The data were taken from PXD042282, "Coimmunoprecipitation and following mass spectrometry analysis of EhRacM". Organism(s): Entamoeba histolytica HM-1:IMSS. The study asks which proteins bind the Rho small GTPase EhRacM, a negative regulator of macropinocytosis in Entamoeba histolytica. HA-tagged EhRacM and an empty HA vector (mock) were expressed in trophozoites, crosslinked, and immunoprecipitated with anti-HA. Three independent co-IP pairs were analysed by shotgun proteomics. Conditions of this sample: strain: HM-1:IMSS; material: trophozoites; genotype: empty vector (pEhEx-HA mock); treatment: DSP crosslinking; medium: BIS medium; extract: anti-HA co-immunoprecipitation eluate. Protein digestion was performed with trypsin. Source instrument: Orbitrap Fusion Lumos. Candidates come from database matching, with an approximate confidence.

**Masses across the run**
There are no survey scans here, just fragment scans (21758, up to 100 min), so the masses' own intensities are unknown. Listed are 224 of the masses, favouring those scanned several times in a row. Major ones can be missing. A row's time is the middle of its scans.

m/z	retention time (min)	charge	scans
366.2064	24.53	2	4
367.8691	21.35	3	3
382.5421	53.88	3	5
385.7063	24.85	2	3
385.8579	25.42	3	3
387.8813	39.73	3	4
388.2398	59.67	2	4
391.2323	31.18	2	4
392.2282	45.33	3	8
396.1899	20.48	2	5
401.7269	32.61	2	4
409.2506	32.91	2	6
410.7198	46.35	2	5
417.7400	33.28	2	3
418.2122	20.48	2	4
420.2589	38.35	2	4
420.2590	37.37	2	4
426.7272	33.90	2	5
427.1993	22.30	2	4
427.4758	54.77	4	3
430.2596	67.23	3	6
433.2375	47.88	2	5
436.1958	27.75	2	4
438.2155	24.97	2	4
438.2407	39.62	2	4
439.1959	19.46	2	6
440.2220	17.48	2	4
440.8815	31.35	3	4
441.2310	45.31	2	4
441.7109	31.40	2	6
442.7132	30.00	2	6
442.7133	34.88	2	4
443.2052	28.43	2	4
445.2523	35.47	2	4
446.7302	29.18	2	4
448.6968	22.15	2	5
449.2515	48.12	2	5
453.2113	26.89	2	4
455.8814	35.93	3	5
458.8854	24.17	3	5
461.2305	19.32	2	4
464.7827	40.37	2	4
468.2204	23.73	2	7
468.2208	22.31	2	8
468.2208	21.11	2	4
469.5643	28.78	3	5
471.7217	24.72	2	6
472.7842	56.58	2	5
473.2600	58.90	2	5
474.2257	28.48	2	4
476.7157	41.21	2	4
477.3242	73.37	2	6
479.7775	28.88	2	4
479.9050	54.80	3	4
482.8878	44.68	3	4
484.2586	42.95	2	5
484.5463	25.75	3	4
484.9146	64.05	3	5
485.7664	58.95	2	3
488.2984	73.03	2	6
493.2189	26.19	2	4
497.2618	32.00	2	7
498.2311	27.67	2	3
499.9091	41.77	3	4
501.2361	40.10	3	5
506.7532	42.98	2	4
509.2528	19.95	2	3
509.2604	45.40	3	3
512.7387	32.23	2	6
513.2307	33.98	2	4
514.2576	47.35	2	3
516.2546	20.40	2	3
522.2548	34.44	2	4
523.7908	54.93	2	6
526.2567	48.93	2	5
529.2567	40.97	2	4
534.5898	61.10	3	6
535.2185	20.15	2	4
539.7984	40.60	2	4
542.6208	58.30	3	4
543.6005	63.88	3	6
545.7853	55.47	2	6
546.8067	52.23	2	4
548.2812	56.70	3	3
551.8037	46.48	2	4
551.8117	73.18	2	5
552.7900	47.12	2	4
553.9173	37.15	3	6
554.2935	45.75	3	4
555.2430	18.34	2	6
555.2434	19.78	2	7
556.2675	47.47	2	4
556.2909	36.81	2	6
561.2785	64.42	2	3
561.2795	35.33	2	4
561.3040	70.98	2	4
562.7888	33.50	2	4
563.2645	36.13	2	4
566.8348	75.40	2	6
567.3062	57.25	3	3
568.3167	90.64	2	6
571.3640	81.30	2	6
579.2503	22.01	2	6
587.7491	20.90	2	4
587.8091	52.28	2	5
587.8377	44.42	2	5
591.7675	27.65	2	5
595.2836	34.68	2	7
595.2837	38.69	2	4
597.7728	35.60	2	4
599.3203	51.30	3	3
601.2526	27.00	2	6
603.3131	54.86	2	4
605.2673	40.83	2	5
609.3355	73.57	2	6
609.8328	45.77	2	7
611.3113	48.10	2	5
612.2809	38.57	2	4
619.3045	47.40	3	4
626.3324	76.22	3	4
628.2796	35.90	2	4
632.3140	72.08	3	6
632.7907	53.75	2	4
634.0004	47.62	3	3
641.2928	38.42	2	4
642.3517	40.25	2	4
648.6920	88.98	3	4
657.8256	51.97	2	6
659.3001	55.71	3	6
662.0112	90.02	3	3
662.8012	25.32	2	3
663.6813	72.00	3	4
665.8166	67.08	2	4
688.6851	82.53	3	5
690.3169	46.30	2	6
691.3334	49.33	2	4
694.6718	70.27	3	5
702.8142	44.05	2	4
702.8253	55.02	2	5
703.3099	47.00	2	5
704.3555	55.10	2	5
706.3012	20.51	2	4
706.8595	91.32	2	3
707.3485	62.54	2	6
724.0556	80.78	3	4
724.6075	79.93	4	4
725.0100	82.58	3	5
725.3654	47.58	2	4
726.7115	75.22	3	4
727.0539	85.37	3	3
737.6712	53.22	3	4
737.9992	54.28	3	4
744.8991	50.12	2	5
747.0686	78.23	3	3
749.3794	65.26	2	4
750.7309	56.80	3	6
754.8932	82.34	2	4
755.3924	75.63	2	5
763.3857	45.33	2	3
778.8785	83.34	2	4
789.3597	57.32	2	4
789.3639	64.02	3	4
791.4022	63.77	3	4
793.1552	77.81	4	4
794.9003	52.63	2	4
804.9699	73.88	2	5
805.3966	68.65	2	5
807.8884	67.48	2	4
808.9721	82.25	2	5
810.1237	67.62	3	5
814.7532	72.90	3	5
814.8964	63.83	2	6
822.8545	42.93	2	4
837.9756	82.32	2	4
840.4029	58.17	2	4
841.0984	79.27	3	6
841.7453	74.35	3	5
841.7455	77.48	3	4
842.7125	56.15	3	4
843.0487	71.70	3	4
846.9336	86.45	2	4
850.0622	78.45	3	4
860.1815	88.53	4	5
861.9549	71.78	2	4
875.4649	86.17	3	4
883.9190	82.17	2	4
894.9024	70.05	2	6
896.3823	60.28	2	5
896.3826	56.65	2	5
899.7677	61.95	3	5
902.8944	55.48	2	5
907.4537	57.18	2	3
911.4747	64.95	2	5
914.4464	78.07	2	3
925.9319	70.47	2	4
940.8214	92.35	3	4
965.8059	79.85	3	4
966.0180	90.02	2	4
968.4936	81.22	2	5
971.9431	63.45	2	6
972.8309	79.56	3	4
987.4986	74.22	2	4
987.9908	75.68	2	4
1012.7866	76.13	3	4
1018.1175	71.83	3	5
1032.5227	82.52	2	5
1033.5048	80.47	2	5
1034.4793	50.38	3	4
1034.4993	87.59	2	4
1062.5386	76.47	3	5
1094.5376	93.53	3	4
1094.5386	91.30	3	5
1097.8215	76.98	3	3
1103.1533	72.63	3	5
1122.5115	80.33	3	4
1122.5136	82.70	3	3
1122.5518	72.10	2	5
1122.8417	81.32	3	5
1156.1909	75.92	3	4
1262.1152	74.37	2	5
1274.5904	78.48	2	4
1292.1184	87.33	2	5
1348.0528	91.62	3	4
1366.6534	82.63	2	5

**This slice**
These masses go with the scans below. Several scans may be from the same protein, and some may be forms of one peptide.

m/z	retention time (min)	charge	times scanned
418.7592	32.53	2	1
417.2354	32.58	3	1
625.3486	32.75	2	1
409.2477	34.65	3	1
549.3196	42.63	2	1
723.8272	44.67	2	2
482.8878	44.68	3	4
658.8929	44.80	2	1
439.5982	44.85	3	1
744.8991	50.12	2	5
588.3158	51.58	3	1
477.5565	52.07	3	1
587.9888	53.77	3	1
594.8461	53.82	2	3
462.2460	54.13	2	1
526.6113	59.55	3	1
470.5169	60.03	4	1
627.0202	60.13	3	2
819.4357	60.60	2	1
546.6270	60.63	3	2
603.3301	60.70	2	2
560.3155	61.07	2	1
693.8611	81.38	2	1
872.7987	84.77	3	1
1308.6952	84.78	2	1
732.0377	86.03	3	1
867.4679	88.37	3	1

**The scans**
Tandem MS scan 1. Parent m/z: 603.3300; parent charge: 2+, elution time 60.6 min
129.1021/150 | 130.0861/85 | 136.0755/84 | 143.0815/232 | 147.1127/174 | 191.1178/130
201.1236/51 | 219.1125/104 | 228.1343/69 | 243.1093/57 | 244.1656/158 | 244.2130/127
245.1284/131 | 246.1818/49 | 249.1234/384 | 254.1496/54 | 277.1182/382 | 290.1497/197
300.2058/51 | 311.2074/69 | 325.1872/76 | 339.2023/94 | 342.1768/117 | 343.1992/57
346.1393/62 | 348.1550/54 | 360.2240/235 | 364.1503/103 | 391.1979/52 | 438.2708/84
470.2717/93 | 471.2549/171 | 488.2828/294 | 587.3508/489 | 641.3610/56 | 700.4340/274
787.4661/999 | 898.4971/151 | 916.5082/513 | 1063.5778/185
Rank 1: AAFESLVQNVK
Confidence in the match: 99%
Lower-ranked matches: nothing close
Protein: 60S ribosomal protein L7a (EHI_029530, B1N3R9)
Ion assignments: y1+ (147.1127); y2+ (246.1818); y3+ (360.2240); y4+ (488.2828); y5+ (587.3508); y6+ (700.4340); y7+ (787.4661); y8+ (916.5082); y9+ (1063.5778); b2+ (143.0815); b3+ (290.1497); y1-H2O+ (129.1021); y1-NH3+ (130.0861); y3-NH3+ (343.1992); y4-H2O+ (470.2717); y4-NH3+ (471.2549); y8-H2O+ (898.4971); internal AF-CO (191.1178); internal SL (201.1236); internal AF (219.1125); internal VQ (228.1343); internal QN (243.1093); internal FE-CO (249.1234); internal FE (277.1182); internal VQN (342.1768); internal FES-H2O (346.1393); internal AFE (348.1550); internal FES (364.1503)

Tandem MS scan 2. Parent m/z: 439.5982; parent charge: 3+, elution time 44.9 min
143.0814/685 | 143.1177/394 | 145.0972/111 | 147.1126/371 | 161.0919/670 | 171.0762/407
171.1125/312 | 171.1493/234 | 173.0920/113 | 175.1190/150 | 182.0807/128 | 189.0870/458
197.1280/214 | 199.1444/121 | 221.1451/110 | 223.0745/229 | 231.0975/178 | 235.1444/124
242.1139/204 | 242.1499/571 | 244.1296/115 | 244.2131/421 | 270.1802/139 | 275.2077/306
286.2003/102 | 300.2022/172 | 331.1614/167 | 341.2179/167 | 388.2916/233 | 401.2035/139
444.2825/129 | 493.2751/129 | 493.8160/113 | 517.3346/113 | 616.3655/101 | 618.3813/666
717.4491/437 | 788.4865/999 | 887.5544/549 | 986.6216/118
Rank 1: STAAVVAVTEIKK
Confidence in the match: 99%
Lower-ranked matches: nothing close
Protein: 60S ribosomal protein L7a (EHI_029530, B1N3R9)
Ion assignments: y1+ (147.1126); y2+ (275.2077); y3+ (388.2916); y4+ (517.3346); y5+ (618.3813); y6+ (717.4491); y7+ (788.4865); y8+ (887.5544); y8++ (444.2825); y9+ (986.6216); y9++ (493.8160); b2+ (189.0870); b4+ (331.1614); b2-H2O+ (171.0762); b3-H2O+ (242.1139); a2+ (161.0919); internal AA (143.0814); internal AV-CO (143.1177); internal TA-CO (145.0972); internal AV (171.1125); internal VV-CO (171.1493); internal TA (173.0920); internal VV (199.1444); internal TE (231.0975); internal AAV (242.1499); internal TAA (244.1296); internal AVV (270.1802); internal AAVV (341.2179); internal AVTE (401.2035)

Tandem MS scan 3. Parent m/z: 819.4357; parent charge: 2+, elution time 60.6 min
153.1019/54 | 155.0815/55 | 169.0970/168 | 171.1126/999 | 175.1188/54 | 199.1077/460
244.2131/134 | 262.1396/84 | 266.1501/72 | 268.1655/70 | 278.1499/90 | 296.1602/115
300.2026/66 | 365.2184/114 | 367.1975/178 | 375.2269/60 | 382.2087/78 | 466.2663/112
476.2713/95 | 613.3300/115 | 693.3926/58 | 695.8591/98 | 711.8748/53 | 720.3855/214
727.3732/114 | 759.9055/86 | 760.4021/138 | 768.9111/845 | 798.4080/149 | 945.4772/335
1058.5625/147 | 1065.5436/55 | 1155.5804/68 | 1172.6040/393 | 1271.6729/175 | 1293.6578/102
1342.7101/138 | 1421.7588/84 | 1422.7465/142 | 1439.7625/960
Rank 1: TPPAVNIFANHTLDK
Confidence in the match: 99%
Lower-ranked matches: nothing close
Protein: 60S ribosomal protein L7a (EHI_029530, B1N3R9)
Ion assignments: y2+ (262.1396); y3+ (375.2269); y4+ (476.2713); y5+ (613.3300); y6+ (727.3732); y7+ (798.4080); y8+ (945.4772); y9+ (1058.5625); y10+ (1172.6040); y11+ (1271.6729); y12+ (1342.7101); y13+ (1439.7625); y13++ (720.3855); y14++ (768.9111); b2+ (199.1077); b3+ (296.1602); b4+ (367.1975); b5+ (466.2663); b7+ (693.3926); y10-NH3+ (1155.5804); y13-H2O+ (1421.7588); y13-NH3+ (1422.7465); y13-NH3++ (711.8748); y14-H2O++ (759.9055); y14-NH3++ (760.4021); b3-H2O+ (278.1499); a2+ (171.1126); a3+ (268.1655); internal PA (169.0970); internal PPA (266.1501); internal PPAV (365.2184); internal PAVN (382.2087)

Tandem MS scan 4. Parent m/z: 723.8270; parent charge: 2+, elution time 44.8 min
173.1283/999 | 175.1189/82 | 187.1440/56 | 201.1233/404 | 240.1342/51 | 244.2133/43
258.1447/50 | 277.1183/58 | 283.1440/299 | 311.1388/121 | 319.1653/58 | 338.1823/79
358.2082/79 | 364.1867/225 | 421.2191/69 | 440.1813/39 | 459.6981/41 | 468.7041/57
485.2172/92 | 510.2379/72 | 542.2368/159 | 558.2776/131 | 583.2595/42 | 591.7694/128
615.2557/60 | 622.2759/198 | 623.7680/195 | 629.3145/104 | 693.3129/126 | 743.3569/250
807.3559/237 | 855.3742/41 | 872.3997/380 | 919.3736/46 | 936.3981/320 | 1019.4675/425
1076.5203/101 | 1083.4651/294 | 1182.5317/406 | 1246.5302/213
Rank 1: SIYFENAHM(+15.99)YR
Confidence in the match: 99%
Lower-ranked matches: nothing close
Protein: 60S ribosomal protein L7a (EHI_029530, B1N3R9)
Ion assignments: y1+ (175.1189); y2+ (338.1823); y3+ (485.2172); y4+ (622.2759); y5+ (693.3129); y6+ (807.3559); y7+ (936.3981); y7++ (468.7041); y8+ (1083.4651); y8++ (542.2368); y9+ (1246.5302); y9++ (623.7680); b2+ (201.1233); b3+ (364.1867); y3-CH4SO+ (421.2191); y4-CH4SO+ (558.2776); y5-CH4SO+ (629.3145); y6-CH4SO+ (743.3569); y7-CH4SO+ (872.3997); y7-NH3+ (919.3736); y7-H2O++ (459.6981); y8-CH4SO+ (1019.4675); y8-CH4SO++ (510.2379); y9-CH4SO+ (1182.5317); y9-CH4SO++ (591.7694); y9-NH3++ (615.2557); a2+ (173.1283); internal FE (277.1183); internal YF-CO (283.1440); internal YF (311.1388); internal YFE (440.1813)

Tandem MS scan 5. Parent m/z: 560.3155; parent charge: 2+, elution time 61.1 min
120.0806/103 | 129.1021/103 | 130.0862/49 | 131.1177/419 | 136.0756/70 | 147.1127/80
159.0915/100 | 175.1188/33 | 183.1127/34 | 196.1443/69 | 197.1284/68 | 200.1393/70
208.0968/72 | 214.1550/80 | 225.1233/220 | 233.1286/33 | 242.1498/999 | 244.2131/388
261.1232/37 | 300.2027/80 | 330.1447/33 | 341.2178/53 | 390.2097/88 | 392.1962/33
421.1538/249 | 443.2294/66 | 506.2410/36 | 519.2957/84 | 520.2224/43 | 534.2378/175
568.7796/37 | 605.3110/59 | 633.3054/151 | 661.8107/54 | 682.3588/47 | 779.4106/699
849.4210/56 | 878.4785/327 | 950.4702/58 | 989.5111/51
Rank 1: LQVPYC(+57.02)IVK
Confidence in the match: 99%
Lower-ranked matches: nothing close
Protein: 60S ribosomal protein L7a (EHI_029530, B1N3R9)
Ion assignments: y1+ (147.1127); y4+ (519.2957); y5+ (682.3588); y6+ (779.4106); y6++ (390.2097); y7+ (878.4785); b2+ (242.1498); b3+ (341.2178); y1-H2O+ (129.1021); y1-NH3+ (130.0862); y8-NH3+ (989.5111); b2-NH3+ (225.1233); a2+ (214.1550); internal VP (197.1284); internal PY-CO (233.1286); internal PY (261.1232); internal PYC(+57.02) (421.1538); internal VPYC(+57.02) (520.2224); internal PYC(+57.02)I (534.2378); internal PYC(+57.02)IV (633.3054); Imm-Y (136.0756)

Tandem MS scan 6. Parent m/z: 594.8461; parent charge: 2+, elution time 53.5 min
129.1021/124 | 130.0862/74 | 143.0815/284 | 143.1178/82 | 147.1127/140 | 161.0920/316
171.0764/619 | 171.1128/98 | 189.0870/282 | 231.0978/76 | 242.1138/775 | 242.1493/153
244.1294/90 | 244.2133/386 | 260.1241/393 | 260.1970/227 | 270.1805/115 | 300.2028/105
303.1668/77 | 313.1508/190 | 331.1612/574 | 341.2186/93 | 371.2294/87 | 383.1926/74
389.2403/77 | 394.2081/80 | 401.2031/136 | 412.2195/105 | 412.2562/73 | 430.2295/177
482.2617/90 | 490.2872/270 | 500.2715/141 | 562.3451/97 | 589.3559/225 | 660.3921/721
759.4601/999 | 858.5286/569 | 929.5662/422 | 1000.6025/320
Compared with scan 2, the neutral mass is about 128.10 Da lighter. The peaks in common include that scan's b2+, b4+ and y1+. Moved by the same mass: scan 2's y3+ to 260.1970 (y2+ here), y4+ to 389.2403 (y3+ here), y5+ to 490.2872 (y4+ here), y6+ to 589.3559 (y5+ here), y7+ to 660.3921 (y6+ here).
Rank 1: STAAVVAVTEIK
Confidence in the match: 99%
Lower-ranked matches: nothing close
Protein: 60S ribosomal protein L7a (EHI_029530, B1N3R9)
Ion assignments: y1+ (147.1127); y2+ (260.1970); y3+ (389.2403); y4+ (490.2872); y5+ (589.3559); y6+ (660.3921); y7+ (759.4601); y8+ (858.5286); y9+ (929.5662); y10+ (1000.6025); b2+ (189.0870); b3+ (260.1241); b4+ (331.1612); b5+ (430.2295); y1-H2O+ (129.1021); y1-NH3+ (130.0862); y3-H2O+ (371.2294); b2-H2O+ (171.0764); b3-H2O+ (242.1138); b4-H2O+ (313.1508); b5-H2O+ (412.2195); a2+ (161.0920); a4+ (303.1668); internal AA (143.0815); internal AV-CO (143.1178); internal AV (171.1128); internal TE (231.0978); internal AAV (242.1493); internal TAA (244.1294); internal AVV (270.1805); internal AAVV (341.2186); internal AVTE (401.2031)

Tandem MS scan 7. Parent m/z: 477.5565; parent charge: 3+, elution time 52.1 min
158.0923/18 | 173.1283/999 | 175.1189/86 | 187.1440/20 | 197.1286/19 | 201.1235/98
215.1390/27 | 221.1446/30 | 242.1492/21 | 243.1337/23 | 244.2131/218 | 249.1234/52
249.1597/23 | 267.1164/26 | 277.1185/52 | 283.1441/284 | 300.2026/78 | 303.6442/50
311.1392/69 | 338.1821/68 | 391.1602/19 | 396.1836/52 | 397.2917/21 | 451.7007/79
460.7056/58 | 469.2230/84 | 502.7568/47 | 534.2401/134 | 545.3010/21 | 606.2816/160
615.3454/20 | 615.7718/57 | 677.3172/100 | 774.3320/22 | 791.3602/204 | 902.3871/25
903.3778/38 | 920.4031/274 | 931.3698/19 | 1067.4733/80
Compared with scan 4, this peptide measures about 15.99 Da lighter. Recurring here: that scan's b2+, y1+ and y2+. Shifted by that mass: scan 4's y3+ to 469.2230, y4+ to 606.2816, y5+ to 677.3172, y6+ to 791.3602, y7+ to 920.4031.
Rank 1: SIYFENAHMYR
Confidence in the match: 99%
Lower-ranked matches: nothing close
Protein: 60S ribosomal protein L7a (EHI_029530, B1N3R9)
Ion assignments: y1+ (175.1189); y2+ (338.1821); y3+ (469.2230); y4+ (606.2816); y4++ (303.6442); y5+ (677.3172); y6+ (791.3602); y6++ (396.1836); y7+ (920.4031); y7++ (460.7056); y8+ (1067.4733); y8++ (534.2401); y9++ (615.7718); b2+ (201.1235); y1-NH3+ (158.0923); y6-NH3+ (774.3320); y7-H2O+ (902.3871); y7-NH3+ (903.3778); y7-H2O++ (451.7007); a2+ (173.1283); internal FE-CO (249.1234); internal FE (277.1185); internal YF-CO (283.1441); internal YF (311.1392); internal FEN (391.1602)

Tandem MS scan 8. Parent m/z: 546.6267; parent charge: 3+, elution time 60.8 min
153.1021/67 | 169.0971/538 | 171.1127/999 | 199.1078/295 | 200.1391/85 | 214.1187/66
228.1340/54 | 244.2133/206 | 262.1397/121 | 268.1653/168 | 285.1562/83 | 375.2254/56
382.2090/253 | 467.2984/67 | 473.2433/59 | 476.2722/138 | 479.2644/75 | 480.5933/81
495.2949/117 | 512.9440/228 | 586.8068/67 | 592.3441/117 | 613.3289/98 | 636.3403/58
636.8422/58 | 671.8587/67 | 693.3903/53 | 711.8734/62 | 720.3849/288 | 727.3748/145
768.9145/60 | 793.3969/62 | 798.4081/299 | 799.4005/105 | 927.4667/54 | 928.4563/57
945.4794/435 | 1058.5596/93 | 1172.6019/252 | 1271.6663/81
The same neutral mass as scan 3, in a different charge state and at about the same time. Recurring here: that scan's y6+, y7+, y8+, y9+, y10+, y11+, y13++ and y14++.
Rank 1: TPPAVNIFANHTLDK
Confidence in the match: 99%
Lower-ranked matches: nothing close
Protein: 60S ribosomal protein L7a (EHI_029530, B1N3R9)
Ion assignments: y2+ (262.1397); y3+ (375.2254); y4+ (476.2722); y5+ (613.3289); y6+ (727.3748); y7+ (798.4081); y8+ (945.4794); y8++ (473.2433); y9+ (1058.5596); y10+ (1172.6019); y10++ (586.8068); y11+ (1271.6663); y11++ (636.3403); y12++ (671.8587); y13++ (720.3849); y13+++ (480.5933); y14++ (768.9145); y14+++ (512.9440); b2+ (199.1078); b7+ (693.3903); y8-H2O+ (927.4667); y8-NH3+ (928.4563); y13-NH3++ (711.8734); a2+ (171.1127); a3+ (268.1653); internal PA (169.0971); internal NI-CO (200.1391); internal VN (214.1187); internal NI (228.1340); internal AVN (285.1562); internal PAVN (382.2090); internal PPAVN (479.2644); internal PAVNI (495.2949); internal PPAVNI (592.3441); y11++ iso1 (636.8422)

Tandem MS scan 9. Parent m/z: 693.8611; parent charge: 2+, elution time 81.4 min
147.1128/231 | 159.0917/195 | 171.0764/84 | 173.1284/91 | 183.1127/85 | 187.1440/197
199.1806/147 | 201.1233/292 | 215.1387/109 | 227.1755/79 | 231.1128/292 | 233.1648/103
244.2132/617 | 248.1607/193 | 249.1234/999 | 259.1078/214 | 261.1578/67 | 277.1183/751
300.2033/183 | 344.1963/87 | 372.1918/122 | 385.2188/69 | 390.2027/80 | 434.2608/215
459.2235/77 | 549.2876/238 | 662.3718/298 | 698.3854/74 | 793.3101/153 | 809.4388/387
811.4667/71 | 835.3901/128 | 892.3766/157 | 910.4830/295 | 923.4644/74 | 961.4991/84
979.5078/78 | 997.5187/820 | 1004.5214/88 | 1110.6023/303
Rank 1: EFISTFIDSVTK
Confidence in the match: 99%
Lower-ranked matches: nothing close
Protein: Importin alpha (EHI_022850, C4LUJ8)
Ion assignments: y1+ (147.1128); y2+ (248.1607); y4+ (434.2608); y5+ (549.2876); y6+ (662.3718); y7+ (809.4388); y8+ (910.4830); y9+ (997.5187); y10+ (1110.6023); b2+ (277.1183); b3+ (390.2027); y9-H2O+ (979.5078); b2-H2O+ (259.1078); b3-H2O+ (372.1918); b4-H2O+ (459.2235); a2+ (249.1234); internal IS-CO (173.1284); internal IS-H2O (183.1127); internal IS (201.1233); internal FI-CO (233.1648); internal FI (261.1578)
Looks chimeric with: HEQPDDAVFEVIDVVTHK, 3+, precursor 693.34. Ions: y3+ (385.2188); y6+ (698.3854); b7+ (793.3101); y7+ (811.4667); b8+ (892.3766)

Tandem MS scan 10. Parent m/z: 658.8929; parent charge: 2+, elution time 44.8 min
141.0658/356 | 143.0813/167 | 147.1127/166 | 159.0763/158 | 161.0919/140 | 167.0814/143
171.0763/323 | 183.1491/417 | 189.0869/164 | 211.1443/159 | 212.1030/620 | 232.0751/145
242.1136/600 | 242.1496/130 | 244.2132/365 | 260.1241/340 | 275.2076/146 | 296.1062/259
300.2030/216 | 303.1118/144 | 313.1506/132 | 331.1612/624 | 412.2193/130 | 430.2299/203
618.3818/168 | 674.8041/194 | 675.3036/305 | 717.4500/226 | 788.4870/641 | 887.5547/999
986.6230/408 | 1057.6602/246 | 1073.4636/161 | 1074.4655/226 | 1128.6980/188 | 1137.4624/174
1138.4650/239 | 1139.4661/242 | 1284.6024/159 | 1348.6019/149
Same neutral mass as scan 2, at another charge and at about the same time. The peaks in common include that scan's b4+, y1+, y2+, y5+, y6+, y7+, y8+ and y9+.
Rank 1: STAAVVAVTEIKK
Confidence in the match: 99%
Lower-ranked matches: nothing close
Protein: 60S ribosomal protein L7a (EHI_029530, B1N3R9)
Ion assignments: y1+ (147.1127); y2+ (275.2076); y5+ (618.3818); y6+ (717.4500); y7+ (788.4870); y8+ (887.5547); y9+ (986.6230); y10+ (1057.6602); y11+ (1128.6980); b2+ (189.0869); b3+ (260.1241); b4+ (331.1612); b5+ (430.2299); b2-H2O+ (171.0763); b3-H2O+ (242.1136); b4-H2O+ (313.1506); b5-H2O+ (412.2193); a2+ (161.0919); internal AA (143.0813); internal AAV (242.1496)

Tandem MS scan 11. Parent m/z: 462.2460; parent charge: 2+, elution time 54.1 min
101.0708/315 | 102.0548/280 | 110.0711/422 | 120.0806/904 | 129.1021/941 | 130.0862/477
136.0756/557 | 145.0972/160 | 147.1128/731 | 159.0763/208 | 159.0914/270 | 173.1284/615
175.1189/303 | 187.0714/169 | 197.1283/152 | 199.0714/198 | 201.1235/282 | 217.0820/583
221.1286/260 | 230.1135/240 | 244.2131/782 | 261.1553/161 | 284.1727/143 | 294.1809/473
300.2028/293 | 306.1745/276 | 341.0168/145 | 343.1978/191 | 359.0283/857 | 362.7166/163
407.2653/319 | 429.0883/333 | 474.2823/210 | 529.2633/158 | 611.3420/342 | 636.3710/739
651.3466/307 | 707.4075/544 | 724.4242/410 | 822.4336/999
Rank 1: TN(+0.98)ATQLFK
Confidence in the match: 99%
Lower-ranked matches: nothing close
Protein: 60S ribosomal protein L7a (EHI_029530, B1N3R9)
Ion assignments: y1+ (147.1128); y2+ (294.1809); y3+ (407.2653); y5+ (636.3710); y6+ (707.4075); y7+ (822.4336); b2+ (217.0820); y1-H2O+ (129.1021); y1-NH3+ (130.0862); b2-H2O+ (199.0714); internal TQL (343.1978); Imm-Q (101.0708); Imm-F (120.0806)

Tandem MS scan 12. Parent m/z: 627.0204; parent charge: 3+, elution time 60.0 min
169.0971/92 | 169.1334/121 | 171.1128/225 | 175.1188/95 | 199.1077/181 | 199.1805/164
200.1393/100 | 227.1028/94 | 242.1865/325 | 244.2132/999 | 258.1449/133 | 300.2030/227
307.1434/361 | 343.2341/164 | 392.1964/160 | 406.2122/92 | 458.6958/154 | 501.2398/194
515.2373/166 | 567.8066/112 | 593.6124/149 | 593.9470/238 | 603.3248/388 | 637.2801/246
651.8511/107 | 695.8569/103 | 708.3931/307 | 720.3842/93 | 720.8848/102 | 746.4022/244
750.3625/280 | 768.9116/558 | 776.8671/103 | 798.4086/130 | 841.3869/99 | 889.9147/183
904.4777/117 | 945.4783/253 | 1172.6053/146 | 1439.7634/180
Compared with scan 8, this peptide measures about 241.18 Da heavier. Shared peaks include scan 8's y7+, y8+, y10+, y13++ and y14++.
Rank 1: LKTPPAVNIFANHTLDK
Confidence in the match: 90%
Lower-ranked matches: nothing close
Protein: 60S ribosomal protein L7a (EHI_029530, B1N3R9)
Ion assignments: y7+ (798.4086); y8+ (945.4783); y10+ (1172.6053); y13+ (1439.7634); y13++ (720.3842); y14++ (768.9116); b2+ (242.1865); b3+ (343.2341); y13++ iso1 (720.8848)

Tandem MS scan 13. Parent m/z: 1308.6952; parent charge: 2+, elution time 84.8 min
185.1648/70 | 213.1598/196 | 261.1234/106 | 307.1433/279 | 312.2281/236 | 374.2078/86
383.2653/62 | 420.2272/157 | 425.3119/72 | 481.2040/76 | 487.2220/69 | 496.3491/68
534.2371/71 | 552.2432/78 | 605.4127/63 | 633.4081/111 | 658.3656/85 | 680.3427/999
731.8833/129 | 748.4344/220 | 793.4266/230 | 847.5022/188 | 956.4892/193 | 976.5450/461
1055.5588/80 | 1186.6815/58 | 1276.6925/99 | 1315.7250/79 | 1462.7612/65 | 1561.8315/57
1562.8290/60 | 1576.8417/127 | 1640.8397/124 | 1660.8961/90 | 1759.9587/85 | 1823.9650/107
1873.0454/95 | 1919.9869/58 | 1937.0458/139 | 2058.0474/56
Rank 1: LVVIAHDVEPLEM(+15.99)VVYLPYLC(+57.02)K
Confidence in the match: 99%
Lower-ranked matches: nothing close
Protein: 60S ribosomal protein L7a (EHI_029530, B1N3R9)
Ion assignments: y2+ (307.1433); y3+ (420.2272); y5+ (680.3427); y6+ (793.4266); y7+ (956.4892); y8+ (1055.5588); y13+ (1640.8397); b2+ (213.1598); b3+ (312.2281); b4+ (425.3119); b5+ (496.3491); b6+ (633.4081); b7+ (748.4344); b8+ (847.5022); b9+ (976.5450); b11+ (1186.6815); b12+ (1315.7250); b12++ (658.3656); b13+ (1462.7612); b13++ (731.8833); b14+ (1561.8315); b15+ (1660.8961); b16+ (1823.9650); b17+ (1937.0458); y13-CH4SO+ (1576.8417); y16-CH4SO+ (1919.9869); b16-CH4SO+ (1759.9587); b17-CH4SO+ (1873.0454); a2+ (185.1648); a6+ (605.4127); prec-CH4SO++ (1276.6925); internal PY (261.1234); internal YLP (374.2078); internal VVIA (383.2653); internal HDVE (481.2040); internal PLEM(+15.99) (487.2220); internal PYLC(+57.02) (534.2371); b14+ iso1 (1562.8290)

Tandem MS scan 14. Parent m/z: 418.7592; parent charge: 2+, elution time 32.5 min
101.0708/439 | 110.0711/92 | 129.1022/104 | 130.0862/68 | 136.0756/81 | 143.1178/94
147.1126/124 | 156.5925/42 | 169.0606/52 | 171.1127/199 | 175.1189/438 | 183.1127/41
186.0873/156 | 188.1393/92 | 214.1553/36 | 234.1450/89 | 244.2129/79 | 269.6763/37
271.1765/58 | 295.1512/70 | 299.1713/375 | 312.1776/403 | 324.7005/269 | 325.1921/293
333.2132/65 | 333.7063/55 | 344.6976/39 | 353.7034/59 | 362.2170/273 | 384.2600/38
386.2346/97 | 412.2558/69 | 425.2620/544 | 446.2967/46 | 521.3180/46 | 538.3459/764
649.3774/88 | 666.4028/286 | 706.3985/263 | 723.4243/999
Rank 1: LGQLIHR
Confidence in the match: 99%
Lower-ranked matches: nothing close
Protein: 60S ribosomal protein L7a (EHI_029530, B1N3R9)
Ion assignments: y1+ (175.1189); y2+ (312.1776); y3+ (425.2620); y4+ (538.3459); y4++ (269.6763); y5+ (666.4028); y5++ (333.7063); y6+ (723.4243); y6++ (362.2170); b2+ (171.1127); b3+ (299.1713); b4+ (412.2558); y2-NH3+ (295.1512); y4-NH3+ (521.3180); y5-NH3+ (649.3774); y5-NH3++ (325.1921); y6-NH3+ (706.3985); y6-NH3++ (353.7034); a2+ (143.1178); a3+ (271.1765); a4+ (384.2600); internal GQ (186.0873); Imm-Q (101.0708); Imm-H (110.0711)

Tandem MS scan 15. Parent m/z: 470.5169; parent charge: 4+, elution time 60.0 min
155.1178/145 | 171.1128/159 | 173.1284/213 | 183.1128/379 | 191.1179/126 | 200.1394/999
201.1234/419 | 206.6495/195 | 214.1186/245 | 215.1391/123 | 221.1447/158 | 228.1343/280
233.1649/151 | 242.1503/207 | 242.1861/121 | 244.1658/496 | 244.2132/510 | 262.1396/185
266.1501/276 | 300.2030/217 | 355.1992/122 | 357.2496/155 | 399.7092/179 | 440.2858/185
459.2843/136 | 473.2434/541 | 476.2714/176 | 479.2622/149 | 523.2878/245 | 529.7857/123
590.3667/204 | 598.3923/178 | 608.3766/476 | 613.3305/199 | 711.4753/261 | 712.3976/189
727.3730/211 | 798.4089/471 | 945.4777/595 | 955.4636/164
The same neutral mass as scan 12, at another charge and at about the same time. Recurring here: that scan's b2+, y7+ and y8+.
Rank 1: LKTPPAVNIFANHTLDK
Confidence in the match: 99%
Lower-ranked matches: nothing close
Protein: 60S ribosomal protein L7a (EHI_029530, B1N3R9)
Ion assignments: y2+ (262.1396); y4+ (476.2714); y5+ (613.3305); y6+ (727.3730); y7+ (798.4089); y7++ (399.7092); y8+ (945.4777); y8++ (473.2434); y9++ (529.7857); b2+ (242.1861); b4+ (440.2858); b6+ (608.3766); b6-H2O+ (590.3667); internal PPA (266.1501); internal PPAVN (479.2622)

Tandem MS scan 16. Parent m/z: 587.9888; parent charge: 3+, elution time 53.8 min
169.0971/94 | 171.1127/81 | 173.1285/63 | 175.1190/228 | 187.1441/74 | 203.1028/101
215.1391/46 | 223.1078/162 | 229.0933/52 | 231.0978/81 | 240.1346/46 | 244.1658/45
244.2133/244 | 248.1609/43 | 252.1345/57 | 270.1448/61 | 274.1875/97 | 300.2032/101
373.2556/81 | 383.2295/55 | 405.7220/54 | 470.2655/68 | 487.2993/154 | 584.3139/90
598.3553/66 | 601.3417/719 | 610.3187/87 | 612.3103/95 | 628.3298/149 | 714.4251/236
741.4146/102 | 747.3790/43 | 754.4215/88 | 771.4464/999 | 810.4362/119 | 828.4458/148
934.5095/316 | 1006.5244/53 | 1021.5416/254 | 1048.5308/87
Rank 1: TEKPATLSYGINNVVR
Confidence in the match: 99%
Lower-ranked matches: nothing close
Protein: 60S ribosomal protein L7a (EHI_029530, B1N3R9)
Ion assignments: y1+ (175.1190); y2+ (274.1875); y3+ (373.2556); y4+ (487.2993); y5+ (601.3417); y6+ (714.4251); y7+ (771.4464); y8+ (934.5095); y9+ (1021.5416); b2+ (231.0978); b6+ (628.3298); b7+ (741.4146); b8+ (828.4458); b10+ (1048.5308); y5-NH3+ (584.3139); y7-NH3+ (754.4215); b6-H2O+ (610.3187); b8-H2O+ (810.4362); b8-H2O++ (405.7220); a2+ (203.1028); internal PA (169.0971); internal GI (171.1127); internal TL-CO (187.1441); internal TL (215.1391); internal NN (229.0933); internal PAT-H2O (252.1345); internal PAT (270.1448); internal PATL (383.2295)

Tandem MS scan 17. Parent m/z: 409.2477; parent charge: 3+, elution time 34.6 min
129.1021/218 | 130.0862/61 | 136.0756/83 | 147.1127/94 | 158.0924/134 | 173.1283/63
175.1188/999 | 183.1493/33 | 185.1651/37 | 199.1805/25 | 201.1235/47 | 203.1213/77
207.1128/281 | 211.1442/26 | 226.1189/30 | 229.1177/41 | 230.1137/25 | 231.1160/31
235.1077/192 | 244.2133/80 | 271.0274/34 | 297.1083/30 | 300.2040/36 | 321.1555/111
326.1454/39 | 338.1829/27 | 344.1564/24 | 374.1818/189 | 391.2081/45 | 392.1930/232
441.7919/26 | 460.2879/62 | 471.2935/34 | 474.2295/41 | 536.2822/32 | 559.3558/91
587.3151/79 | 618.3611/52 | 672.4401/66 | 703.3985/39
Rank 1: QTNPLIVANKK
Confidence in the match: 90%
Lower-ranked matches: nothing close
Protein: 60S ribosomal protein L7a (EHI_029530, B1N3R9)
Ion assignments: y1+ (147.1127); y4+ (460.2879); y5+ (559.3558); y6+ (672.4401); y8++ (441.7919); b2+ (230.1137); b3+ (344.1564); y1-H2O+ (129.1021); y1-NH3+ (130.0862); b3-H2O+ (326.1454); b5-H2O+ (536.2822)

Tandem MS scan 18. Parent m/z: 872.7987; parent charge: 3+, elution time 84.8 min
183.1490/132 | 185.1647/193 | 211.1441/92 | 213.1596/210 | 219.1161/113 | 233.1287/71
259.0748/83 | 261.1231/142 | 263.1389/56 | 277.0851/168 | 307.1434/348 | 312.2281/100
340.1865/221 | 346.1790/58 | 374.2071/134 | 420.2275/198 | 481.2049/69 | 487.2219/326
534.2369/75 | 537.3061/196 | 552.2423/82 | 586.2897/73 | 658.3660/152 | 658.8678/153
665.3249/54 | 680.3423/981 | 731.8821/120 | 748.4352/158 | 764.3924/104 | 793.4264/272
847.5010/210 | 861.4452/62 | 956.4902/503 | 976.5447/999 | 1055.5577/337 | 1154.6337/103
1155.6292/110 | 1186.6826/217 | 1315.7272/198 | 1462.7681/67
The same neutral mass as scan 13, in a different charge state and at about the same time. Shared peaks include that scan's b13+, b13++, y2+, y3+, y5+, y6+, y7+ and y8+.
Rank 1: LVVIAHDVEPLEM(+15.99)VVYLPYLC(+57.02)K
Confidence in the match: 99%
Lower-ranked matches: nothing close
Protein: 60S ribosomal protein L7a (EHI_029530, B1N3R9)
Ion assignments: y2+ (307.1434); y3+ (420.2275); y5+ (680.3423); y6+ (793.4264); y7+ (956.4902); y8+ (1055.5577); y9+ (1154.6337); b2+ (213.1596); b3+ (312.2281); b7+ (748.4352); b8+ (847.5010); b9+ (976.5447); b10++ (537.3061); b11+ (1186.6826); b12+ (1315.7272); b12++ (658.3660); b13+ (1462.7681); b13++ (731.8821); b20++ (1155.6292); a2+ (185.1647); internal PL-CO (183.1490); internal PL (211.1441); internal PY-CO (233.1287); internal EM(+15.99)-H2O (259.0748); internal PY (261.1231); internal VY (263.1389); internal EM(+15.99) (277.0851); internal EPL (340.1865); internal M(+15.99)VV (346.1790); internal YLP (374.2071); internal HDVE (481.2049); internal PLEM(+15.99) (487.2219); internal PYLC(+57.02) (534.2369); internal PLEM(+15.99)V (586.2897); b12++ iso1 (658.8678)

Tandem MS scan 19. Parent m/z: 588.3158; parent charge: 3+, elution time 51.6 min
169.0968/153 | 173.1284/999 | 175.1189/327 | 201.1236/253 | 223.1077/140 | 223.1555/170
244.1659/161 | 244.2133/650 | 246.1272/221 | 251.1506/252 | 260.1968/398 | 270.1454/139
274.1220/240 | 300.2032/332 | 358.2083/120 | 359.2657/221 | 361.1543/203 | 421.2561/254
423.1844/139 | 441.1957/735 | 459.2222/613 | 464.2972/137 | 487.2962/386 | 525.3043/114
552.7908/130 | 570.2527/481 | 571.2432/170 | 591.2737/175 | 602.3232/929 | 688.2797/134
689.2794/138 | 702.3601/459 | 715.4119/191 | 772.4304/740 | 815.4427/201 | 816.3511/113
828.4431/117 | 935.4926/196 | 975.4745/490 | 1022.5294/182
Relative to scan 16, the neutral mass is about 0.98 Da heavier. Recurring here: that scan's b8+, y1+ and y4+. Moved by the same mass: scan 16's y5+ to 602.3232, y6+ to 715.4119, y7+ to 772.4304, y8+ to 935.4926, y9+ to 1022.5294.
Rank 1: TEKPATLSYGIN(+0.98)NVVR
Confidence in the match: 90%
Lower-ranked matches: nothing close
Protein: 60S ribosomal protein L7a (EHI_029530, B1N3R9)
Ion assignments: y1+ (175.1189); y4+ (487.2962); y5+ (602.3232); y6+ (715.4119); y6++ (358.2083); y7+ (772.4304); y8+ (935.4926); y9+ (1022.5294); b8+ (828.4431); internal PAT (270.1454)

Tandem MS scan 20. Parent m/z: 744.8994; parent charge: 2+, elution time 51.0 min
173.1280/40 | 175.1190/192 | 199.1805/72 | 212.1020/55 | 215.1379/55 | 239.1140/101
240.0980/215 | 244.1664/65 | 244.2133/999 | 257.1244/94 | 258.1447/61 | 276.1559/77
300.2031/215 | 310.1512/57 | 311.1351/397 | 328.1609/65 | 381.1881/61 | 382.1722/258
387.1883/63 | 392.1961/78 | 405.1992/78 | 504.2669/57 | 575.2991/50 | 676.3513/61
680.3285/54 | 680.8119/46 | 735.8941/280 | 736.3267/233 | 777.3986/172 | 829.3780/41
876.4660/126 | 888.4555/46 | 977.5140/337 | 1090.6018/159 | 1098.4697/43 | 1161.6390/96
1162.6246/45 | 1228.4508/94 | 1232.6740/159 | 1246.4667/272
Rank 1: QQAALTVTTAVEEK
Confidence in the match: 99%
Lower-ranked matches: nothing close
Protein: 60S ribosomal protein L7a (EHI_029530, B1N3R9)
Ion assignments: y2+ (276.1559); y3+ (405.1992); y4+ (504.2669); y5+ (575.2991); y6+ (676.3513); y7+ (777.3986); y8+ (876.4660); y9+ (977.5140); y10+ (1090.6018); y11+ (1161.6390); y12+ (1232.6740); b2+ (257.1244); b3+ (328.1609); y2-H2O+ (258.1447); y3-H2O+ (387.1883); b2-H2O+ (239.1140); b2-NH3+ (240.0980); b3-H2O+ (310.1512); b3-NH3+ (311.1351); b4-H2O+ (381.1881); b4-NH3+ (382.1722); prec-H2O++ (735.8941); internal LT (215.1379)

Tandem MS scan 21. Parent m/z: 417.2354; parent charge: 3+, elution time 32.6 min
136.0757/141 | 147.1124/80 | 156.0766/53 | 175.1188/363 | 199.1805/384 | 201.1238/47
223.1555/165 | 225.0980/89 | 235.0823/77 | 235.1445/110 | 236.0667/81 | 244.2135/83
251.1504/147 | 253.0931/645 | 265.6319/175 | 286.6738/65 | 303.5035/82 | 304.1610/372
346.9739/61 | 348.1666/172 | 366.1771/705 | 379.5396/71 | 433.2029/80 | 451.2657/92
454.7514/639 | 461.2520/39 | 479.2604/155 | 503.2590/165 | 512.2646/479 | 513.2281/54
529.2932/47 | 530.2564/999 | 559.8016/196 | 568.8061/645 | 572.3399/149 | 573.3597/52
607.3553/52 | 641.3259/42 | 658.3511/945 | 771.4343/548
Rank 1: ILDHIKPEER
Confidence in the match: 99%
Lower-ranked matches: nothing close
Protein: 60S ribosomal protein L7a (EHI_029530, B1N3R9)
Ion assignments: y1+ (175.1188); y2+ (304.1610); y3+ (433.2029); y4+ (530.2564); y4++ (265.6319); y5+ (658.3511); y6+ (771.4343); y7++ (454.7514); y7+++ (303.5035); y8++ (512.2646); y9++ (568.8061); y9+++ (379.5396); b4+ (479.2604); y4-NH3+ (513.2281); y5-NH3+ (641.3259); y8-H2O++ (503.2590); y9-H2O++ (559.8016); b4-H2O+ (461.2520); a2+ (199.1805); a4+ (451.2657); internal HI-CO (223.1555); internal DH-CO (225.0980); internal HI (251.1504); internal DH (253.0931); internal LDH (366.1771)

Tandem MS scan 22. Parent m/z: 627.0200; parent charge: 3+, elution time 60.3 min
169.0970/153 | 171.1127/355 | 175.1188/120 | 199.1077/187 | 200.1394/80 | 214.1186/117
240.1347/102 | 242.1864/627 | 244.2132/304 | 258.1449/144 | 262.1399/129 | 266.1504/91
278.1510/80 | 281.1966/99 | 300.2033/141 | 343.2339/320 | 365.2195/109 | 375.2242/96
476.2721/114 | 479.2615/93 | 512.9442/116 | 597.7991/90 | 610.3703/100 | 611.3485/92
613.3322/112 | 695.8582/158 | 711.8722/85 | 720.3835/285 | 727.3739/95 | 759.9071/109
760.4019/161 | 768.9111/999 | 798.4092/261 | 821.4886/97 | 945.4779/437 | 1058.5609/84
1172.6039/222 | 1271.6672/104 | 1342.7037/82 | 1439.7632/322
Same neutral mass as scan 15, in a different charge state and at about the same time. The peaks in common include that scan's b2+, y2+, y4+, y5+, y6+, y7+ and y8+.
Rank 1: LKTPPAVNIFANHTLDK
Confidence in the match: 99%
Lower-ranked matches: nothing close
Protein: 60S ribosomal protein L7a (EHI_029530, B1N3R9)
Ion assignments: y2+ (262.1399); y3+ (375.2242); y4+ (476.2721); y5+ (613.3322); y6+ (727.3739); y7+ (798.4092); y8+ (945.4779); y9+ (1058.5609); y10+ (1172.6039); y11+ (1271.6672); y12+ (1342.7037); y13+ (1439.7632); y13++ (720.3835); y14++ (768.9111); y14+++ (512.9442); b2+ (242.1864); b3+ (343.2339); b8+ (821.4886); y13-NH3++ (711.8722); y14-H2O++ (759.9071); y14-NH3++ (760.4019); internal PA (169.0970); internal AV (171.1127); internal TP (199.1077); internal VN (214.1186); internal PPA (266.1504); internal PPAV (365.2195); internal PPAVN (479.2615)

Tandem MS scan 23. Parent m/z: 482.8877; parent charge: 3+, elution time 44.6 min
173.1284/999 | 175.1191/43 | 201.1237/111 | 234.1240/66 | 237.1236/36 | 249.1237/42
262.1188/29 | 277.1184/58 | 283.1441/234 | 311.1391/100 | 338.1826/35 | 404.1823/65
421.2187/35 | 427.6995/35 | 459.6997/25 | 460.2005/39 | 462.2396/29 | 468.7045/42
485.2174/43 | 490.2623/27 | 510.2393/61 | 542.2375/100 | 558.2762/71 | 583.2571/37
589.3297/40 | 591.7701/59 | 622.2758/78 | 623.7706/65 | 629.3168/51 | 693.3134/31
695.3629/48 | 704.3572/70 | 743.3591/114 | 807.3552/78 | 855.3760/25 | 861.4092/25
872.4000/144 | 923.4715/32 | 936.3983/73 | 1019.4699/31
The same neutral mass as scan 4, at another charge and at about the same time. The peaks in common include that scan's y3+, y4+, y5+, y6+, y7+, y7++, y8++ and y9++.
Rank 1: SIYFENAHM(+15.99)YR
Confidence in the match: 99%
Lower-ranked matches: nothing close
Protein: 60S ribosomal protein L7a (EHI_029530, B1N3R9)
Ion assignments: y1+ (175.1191); y2+ (338.1826); y3+ (485.2174); y4+ (622.2758); y5+ (693.3134); y6+ (807.3552); y6++ (404.1823); y7+ (936.3983); y7++ (468.7045); y8++ (542.2375); y9++ (623.7706); b2+ (201.1237); y3-CH4SO+ (421.2187); y4-CH4SO+ (558.2762); y5-CH4SO+ (629.3168); y6-CH4SO+ (743.3591); y7-CH4SO+ (872.4000); y7-H2O++ (459.6997); y8-CH4SO+ (1019.4699); y8-CH4SO++ (510.2393); y9-CH4SO++ (591.7701); a2+ (173.1284); internal FE-CO (249.1237); internal FE (277.1184); internal YF-CO (283.1441); internal YF (311.1391)

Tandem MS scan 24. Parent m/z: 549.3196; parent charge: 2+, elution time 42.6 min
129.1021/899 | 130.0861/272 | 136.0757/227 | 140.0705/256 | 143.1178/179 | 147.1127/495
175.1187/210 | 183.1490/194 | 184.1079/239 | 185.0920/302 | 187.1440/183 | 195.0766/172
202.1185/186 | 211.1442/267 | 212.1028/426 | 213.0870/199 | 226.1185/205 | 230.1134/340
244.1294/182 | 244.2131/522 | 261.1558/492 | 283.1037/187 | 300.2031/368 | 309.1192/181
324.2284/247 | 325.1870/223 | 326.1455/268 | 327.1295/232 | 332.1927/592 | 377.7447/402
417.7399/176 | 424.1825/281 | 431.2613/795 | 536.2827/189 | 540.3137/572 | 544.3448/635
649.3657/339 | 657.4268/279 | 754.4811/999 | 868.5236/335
Relative to scan 17, the neutral mass is about 128.10 Da lighter. Shared peaks include that scan's b2+ and y1+. Moved by the same mass, divided by the ion's charge: that scan's y4+ to 332.1927 (y3+ here), y5+ to 431.2613 (y4+ here), y6+ to 544.3448 (y5+ here), y8++ to 377.7447 (y7++ here).
Rank 1: QTNPLIVANK
Confidence in the match: 99%
Lower-ranked matches: nothing close
Protein: 60S ribosomal protein L7a (EHI_029530, B1N3R9)
Ion assignments: y1+ (147.1127); y2+ (261.1558); y3+ (332.1927); y4+ (431.2613); y5+ (544.3448); y6+ (657.4268); y7+ (754.4811); y7++ (377.7447); y8+ (868.5236); b2+ (230.1134); y1-H2O+ (129.1021); y1-NH3+ (130.0861); y2-NH3+ (244.1294); b2-H2O+ (212.1028); b2-NH3+ (213.0870); b3-H2O+ (326.1455); b3-NH3+ (327.1295); b4-NH3+ (424.1825); b5-H2O+ (536.2827); b6-H2O+ (649.3657); a2+ (202.1185); prec-H2O++ (540.3137); internal PL-CO (183.1490); internal PL (211.1442); internal PLI (324.2284); internal NPL (325.1870)

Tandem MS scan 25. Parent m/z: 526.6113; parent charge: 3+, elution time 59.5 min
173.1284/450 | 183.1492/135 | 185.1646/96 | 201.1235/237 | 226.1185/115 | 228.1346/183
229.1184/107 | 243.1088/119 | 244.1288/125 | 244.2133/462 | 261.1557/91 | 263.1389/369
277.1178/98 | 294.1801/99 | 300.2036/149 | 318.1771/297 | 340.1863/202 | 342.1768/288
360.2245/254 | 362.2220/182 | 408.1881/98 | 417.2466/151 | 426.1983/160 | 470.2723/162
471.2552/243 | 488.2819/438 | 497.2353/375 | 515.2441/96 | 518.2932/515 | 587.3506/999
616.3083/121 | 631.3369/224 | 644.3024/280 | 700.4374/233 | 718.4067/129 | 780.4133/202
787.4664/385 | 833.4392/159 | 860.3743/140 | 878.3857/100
Against scan 1, the neutral mass is about 372.17 Da heavier. Recurring here: that scan's y3+, y4+, y5+, y6+ and y7+. Moved by the same mass: scan 1's b2+ to 515.2441 (b5+ here).
Rank 1: EDKAAFESLVQNVK
Confidence in the match: 90%
Lower-ranked matches: nothing close
Protein: 60S ribosomal protein L7a (EHI_029530, B1N3R9)
Ion assignments: y3+ (360.2245); y4+ (488.2819); y5+ (587.3506); y5++ (294.1801); y6+ (700.4374); y7+ (787.4664); b5+ (515.2441); b8+ (878.3857); y4-H2O+ (470.2723); y4-NH3+ (471.2552); b4-H2O+ (426.1983); b5-H2O+ (497.2353); b6-H2O+ (644.3024); b8-H2O+ (860.3743); internal SL-CO (173.1284); internal SL (201.1235); internal VQ (228.1346); internal QN (243.1088); internal DK (244.1288); internal FE (277.1178); internal VQN (342.1768)
Looks chimeric with: KYPIEIDSITVGNK, 3+, precursor 526.29. Ions: y2+ (261.1557); y3+ (318.1771); y4+ (417.2466); y5+ (518.2932); y7+ (718.4067); y8+ (833.4392)

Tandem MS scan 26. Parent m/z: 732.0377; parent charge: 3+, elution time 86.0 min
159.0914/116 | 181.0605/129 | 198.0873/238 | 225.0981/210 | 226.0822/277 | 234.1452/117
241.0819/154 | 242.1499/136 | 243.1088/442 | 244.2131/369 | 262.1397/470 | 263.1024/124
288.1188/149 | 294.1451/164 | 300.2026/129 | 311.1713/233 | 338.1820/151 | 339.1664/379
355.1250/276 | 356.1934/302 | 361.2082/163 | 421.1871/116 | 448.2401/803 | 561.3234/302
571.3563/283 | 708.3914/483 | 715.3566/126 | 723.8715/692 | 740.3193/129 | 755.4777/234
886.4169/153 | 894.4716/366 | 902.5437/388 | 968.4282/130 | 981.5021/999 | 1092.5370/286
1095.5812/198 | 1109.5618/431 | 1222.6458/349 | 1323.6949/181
Rank 1: QENVSEAIDLISTHLFYSK
Confidence in the match: 60%
Lower-ranked matches: none of these, probability 40%
Protein: Importin alpha (EHI_022850, C4LUJ8), if the peptide is right
Ion assignments: y2+ (234.1452); y7++ (448.2401); y9+ (1095.5812); y11+ (1323.6949); b2-NH3+ (241.0819); b3-NH3+ (355.1250); b7-H2O+ (740.3193); b9-H2O+ (968.4282)

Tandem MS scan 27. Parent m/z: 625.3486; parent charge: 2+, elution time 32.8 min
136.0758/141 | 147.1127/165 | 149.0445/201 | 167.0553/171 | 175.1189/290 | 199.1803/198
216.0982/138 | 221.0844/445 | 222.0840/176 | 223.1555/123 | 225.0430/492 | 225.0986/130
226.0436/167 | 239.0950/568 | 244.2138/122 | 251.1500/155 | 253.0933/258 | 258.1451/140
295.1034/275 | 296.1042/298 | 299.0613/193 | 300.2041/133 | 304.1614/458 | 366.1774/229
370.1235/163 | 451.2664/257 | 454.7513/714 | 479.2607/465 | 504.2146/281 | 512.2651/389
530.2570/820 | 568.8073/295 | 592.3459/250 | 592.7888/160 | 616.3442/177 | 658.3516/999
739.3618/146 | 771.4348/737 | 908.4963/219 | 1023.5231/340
The same neutral mass as scan 21, in a different charge state and at about the same time. The peaks in common include that scan's y1+, y2+, y4+, y5+, y6+, y7++, y8++ and y9++.
Rank 1: ILDHIKPEER
Confidence in the match: 99%
Lower-ranked matches: nothing close
Protein: 60S ribosomal protein L7a (EHI_029530, B1N3R9)
Ion assignments: y1+ (175.1189); y2+ (304.1614); y4+ (530.2570); y5+ (658.3516); y6+ (771.4348); y7+ (908.4963); y7++ (454.7513); y8+ (1023.5231); y8++ (512.2651); y9++ (568.8073); b4+ (479.2607); b5+ (592.3459); a2+ (199.1803); a4+ (451.2664); prec-H2O++ (616.3442); internal HI-CO (223.1555); internal DH-CO (225.0986); internal HI (251.1500); internal DH (253.0933); internal LDH (366.1774)

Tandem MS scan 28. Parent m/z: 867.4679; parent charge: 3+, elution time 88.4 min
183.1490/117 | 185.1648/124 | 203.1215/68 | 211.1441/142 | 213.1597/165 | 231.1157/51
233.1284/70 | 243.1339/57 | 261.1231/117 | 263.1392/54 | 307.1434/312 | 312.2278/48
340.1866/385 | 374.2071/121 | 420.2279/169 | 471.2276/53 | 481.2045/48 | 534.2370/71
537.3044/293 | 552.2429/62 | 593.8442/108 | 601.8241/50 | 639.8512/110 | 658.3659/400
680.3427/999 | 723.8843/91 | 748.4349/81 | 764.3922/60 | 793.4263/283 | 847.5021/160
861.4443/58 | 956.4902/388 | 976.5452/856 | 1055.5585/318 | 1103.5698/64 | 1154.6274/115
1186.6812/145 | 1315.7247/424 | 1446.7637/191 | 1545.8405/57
Compared with scan 18, this peptide measures about 15.99 Da lighter. The peaks in common include scan 18's b12++, y2+, y3+, y5+, y6+, y7+, y8+ and y9+. Moved by the same mass, divided by the ion's charge: that scan's b13+ to 1446.7637, b13++ to 723.8843.
Rank 1: LVVIAHDVEPLEMVVYLPYLC(+57.02)K
Confidence in the match: 99%
Lower-ranked matches: nothing close
Protein: 60S ribosomal protein L7a (EHI_029530, B1N3R9)
Ion assignments: y2+ (307.1434); y3+ (420.2279); y5+ (680.3427); y6+ (793.4263); y7+ (956.4902); y8+ (1055.5585); y9+ (1154.6274); b2+ (213.1597); b3+ (312.2278); b7+ (748.4349); b8+ (847.5021); b9+ (976.5452); b10++ (537.3044); b11+ (1186.6812); b11++ (593.8442); b12+ (1315.7247); b12++ (658.3659); b13+ (1446.7637); b13++ (723.8843); b14+ (1545.8405); a2+ (185.1648); internal PL-CO (183.1490); internal MV-CO (203.1215); internal PL (211.1441); internal MV (231.1157); internal PY-CO (233.1284); internal LE (243.1339); internal PY (261.1231); internal VY (263.1392); internal EPL (340.1866); internal YLP (374.2071); internal PLEM (471.2276); internal HDVE (481.2045); internal PYLC(+57.02) (534.2370)

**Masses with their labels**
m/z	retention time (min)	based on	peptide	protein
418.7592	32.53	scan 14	LGQLIHR	60S ribosomal protein L7a (B1N3R9)
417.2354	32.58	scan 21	ILDHIKPEER	60S ribosomal protein L7a (B1N3R9)
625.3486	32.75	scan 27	ILDHIKPEER	60S ribosomal protein L7a (B1N3R9)
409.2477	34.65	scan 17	QTNPLIVANKK	60S ribosomal protein L7a (B1N3R9)
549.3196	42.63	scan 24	QTNPLIVANK	60S ribosomal protein L7a (B1N3R9)
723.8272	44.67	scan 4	SIYFENAHM(+15.99)YR	60S ribosomal protein L7a (B1N3R9)
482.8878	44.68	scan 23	SIYFENAHM(+15.99)YR	60S ribosomal protein L7a (B1N3R9)
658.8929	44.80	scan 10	STAAVVAVTEIKK	60S ribosomal protein L7a (B1N3R9)
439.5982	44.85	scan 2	STAAVVAVTEIKK	60S ribosomal protein L7a (B1N3R9)
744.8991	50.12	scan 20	QQAALTVTTAVEEK	60S ribosomal protein L7a (B1N3R9)
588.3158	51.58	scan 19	TEKPATLSYGIN(+0.98)NVVR	60S ribosomal protein L7a (B1N3R9)
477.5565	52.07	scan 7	SIYFENAHMYR	60S ribosomal protein L7a (B1N3R9)
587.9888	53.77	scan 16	TEKPATLSYGINNVVR	60S ribosomal protein L7a (B1N3R9)
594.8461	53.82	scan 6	STAAVVAVTEIK	60S ribosomal protein L7a (B1N3R9)
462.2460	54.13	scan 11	TN(+0.98)ATQLFK	60S ribosomal protein L7a (B1N3R9)
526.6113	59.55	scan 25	EDKAAFESLVQNVK	60S ribosomal protein L7a (B1N3R9)
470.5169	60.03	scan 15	LKTPPAVNIFANHTLDK	60S ribosomal protein L7a (B1N3R9)
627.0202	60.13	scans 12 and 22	LKTPPAVNIFANHTLDK	60S ribosomal protein L7a (B1N3R9)
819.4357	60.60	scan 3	TPPAVNIFANHTLDK	60S ribosomal protein L7a (B1N3R9)
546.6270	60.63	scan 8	TPPAVNIFANHTLDK	60S ribosomal protein L7a (B1N3R9)
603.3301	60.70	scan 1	AAFESLVQNVK	60S ribosomal protein L7a (B1N3R9)
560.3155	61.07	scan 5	LQVPYC(+57.02)IVK	60S ribosomal protein L7a (B1N3R9)
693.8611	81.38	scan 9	EFISTFIDSVTK	Importin alpha (C4LUJ8)
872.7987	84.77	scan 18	LVVIAHDVEPLEM(+15.99)VVYLPYLC(+57.02)K	60S ribosomal protein L7a (B1N3R9)
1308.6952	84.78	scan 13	LVVIAHDVEPLEM(+15.99)VVYLPYLC(+57.02)K	60S ribosomal protein L7a (B1N3R9)
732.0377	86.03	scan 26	QENVSEAIDLISTHLFYSK (uncertain)	Importin alpha (C4LUJ8), if the peptide is right
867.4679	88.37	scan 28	LVVIAHDVEPLEMVVYLPYLC(+57.02)K	60S ribosomal protein L7a (B1N3R9)

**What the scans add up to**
- Scans 1, 2, 3, 4, 5, 6, 7, 8, 10, 11, 12, 13, 14, 15, 16, 17, 18, 19, 20, 21, 22, 23, 24, 25, 27 and 28: 16 peptides of 60S ribosomal protein L7a (EHI_029530, B1N3R9). These scans cover residues 13-23, 59-93, 123-138, 147-168, 170-178, 183-227 and 259-272 of its 286 residues.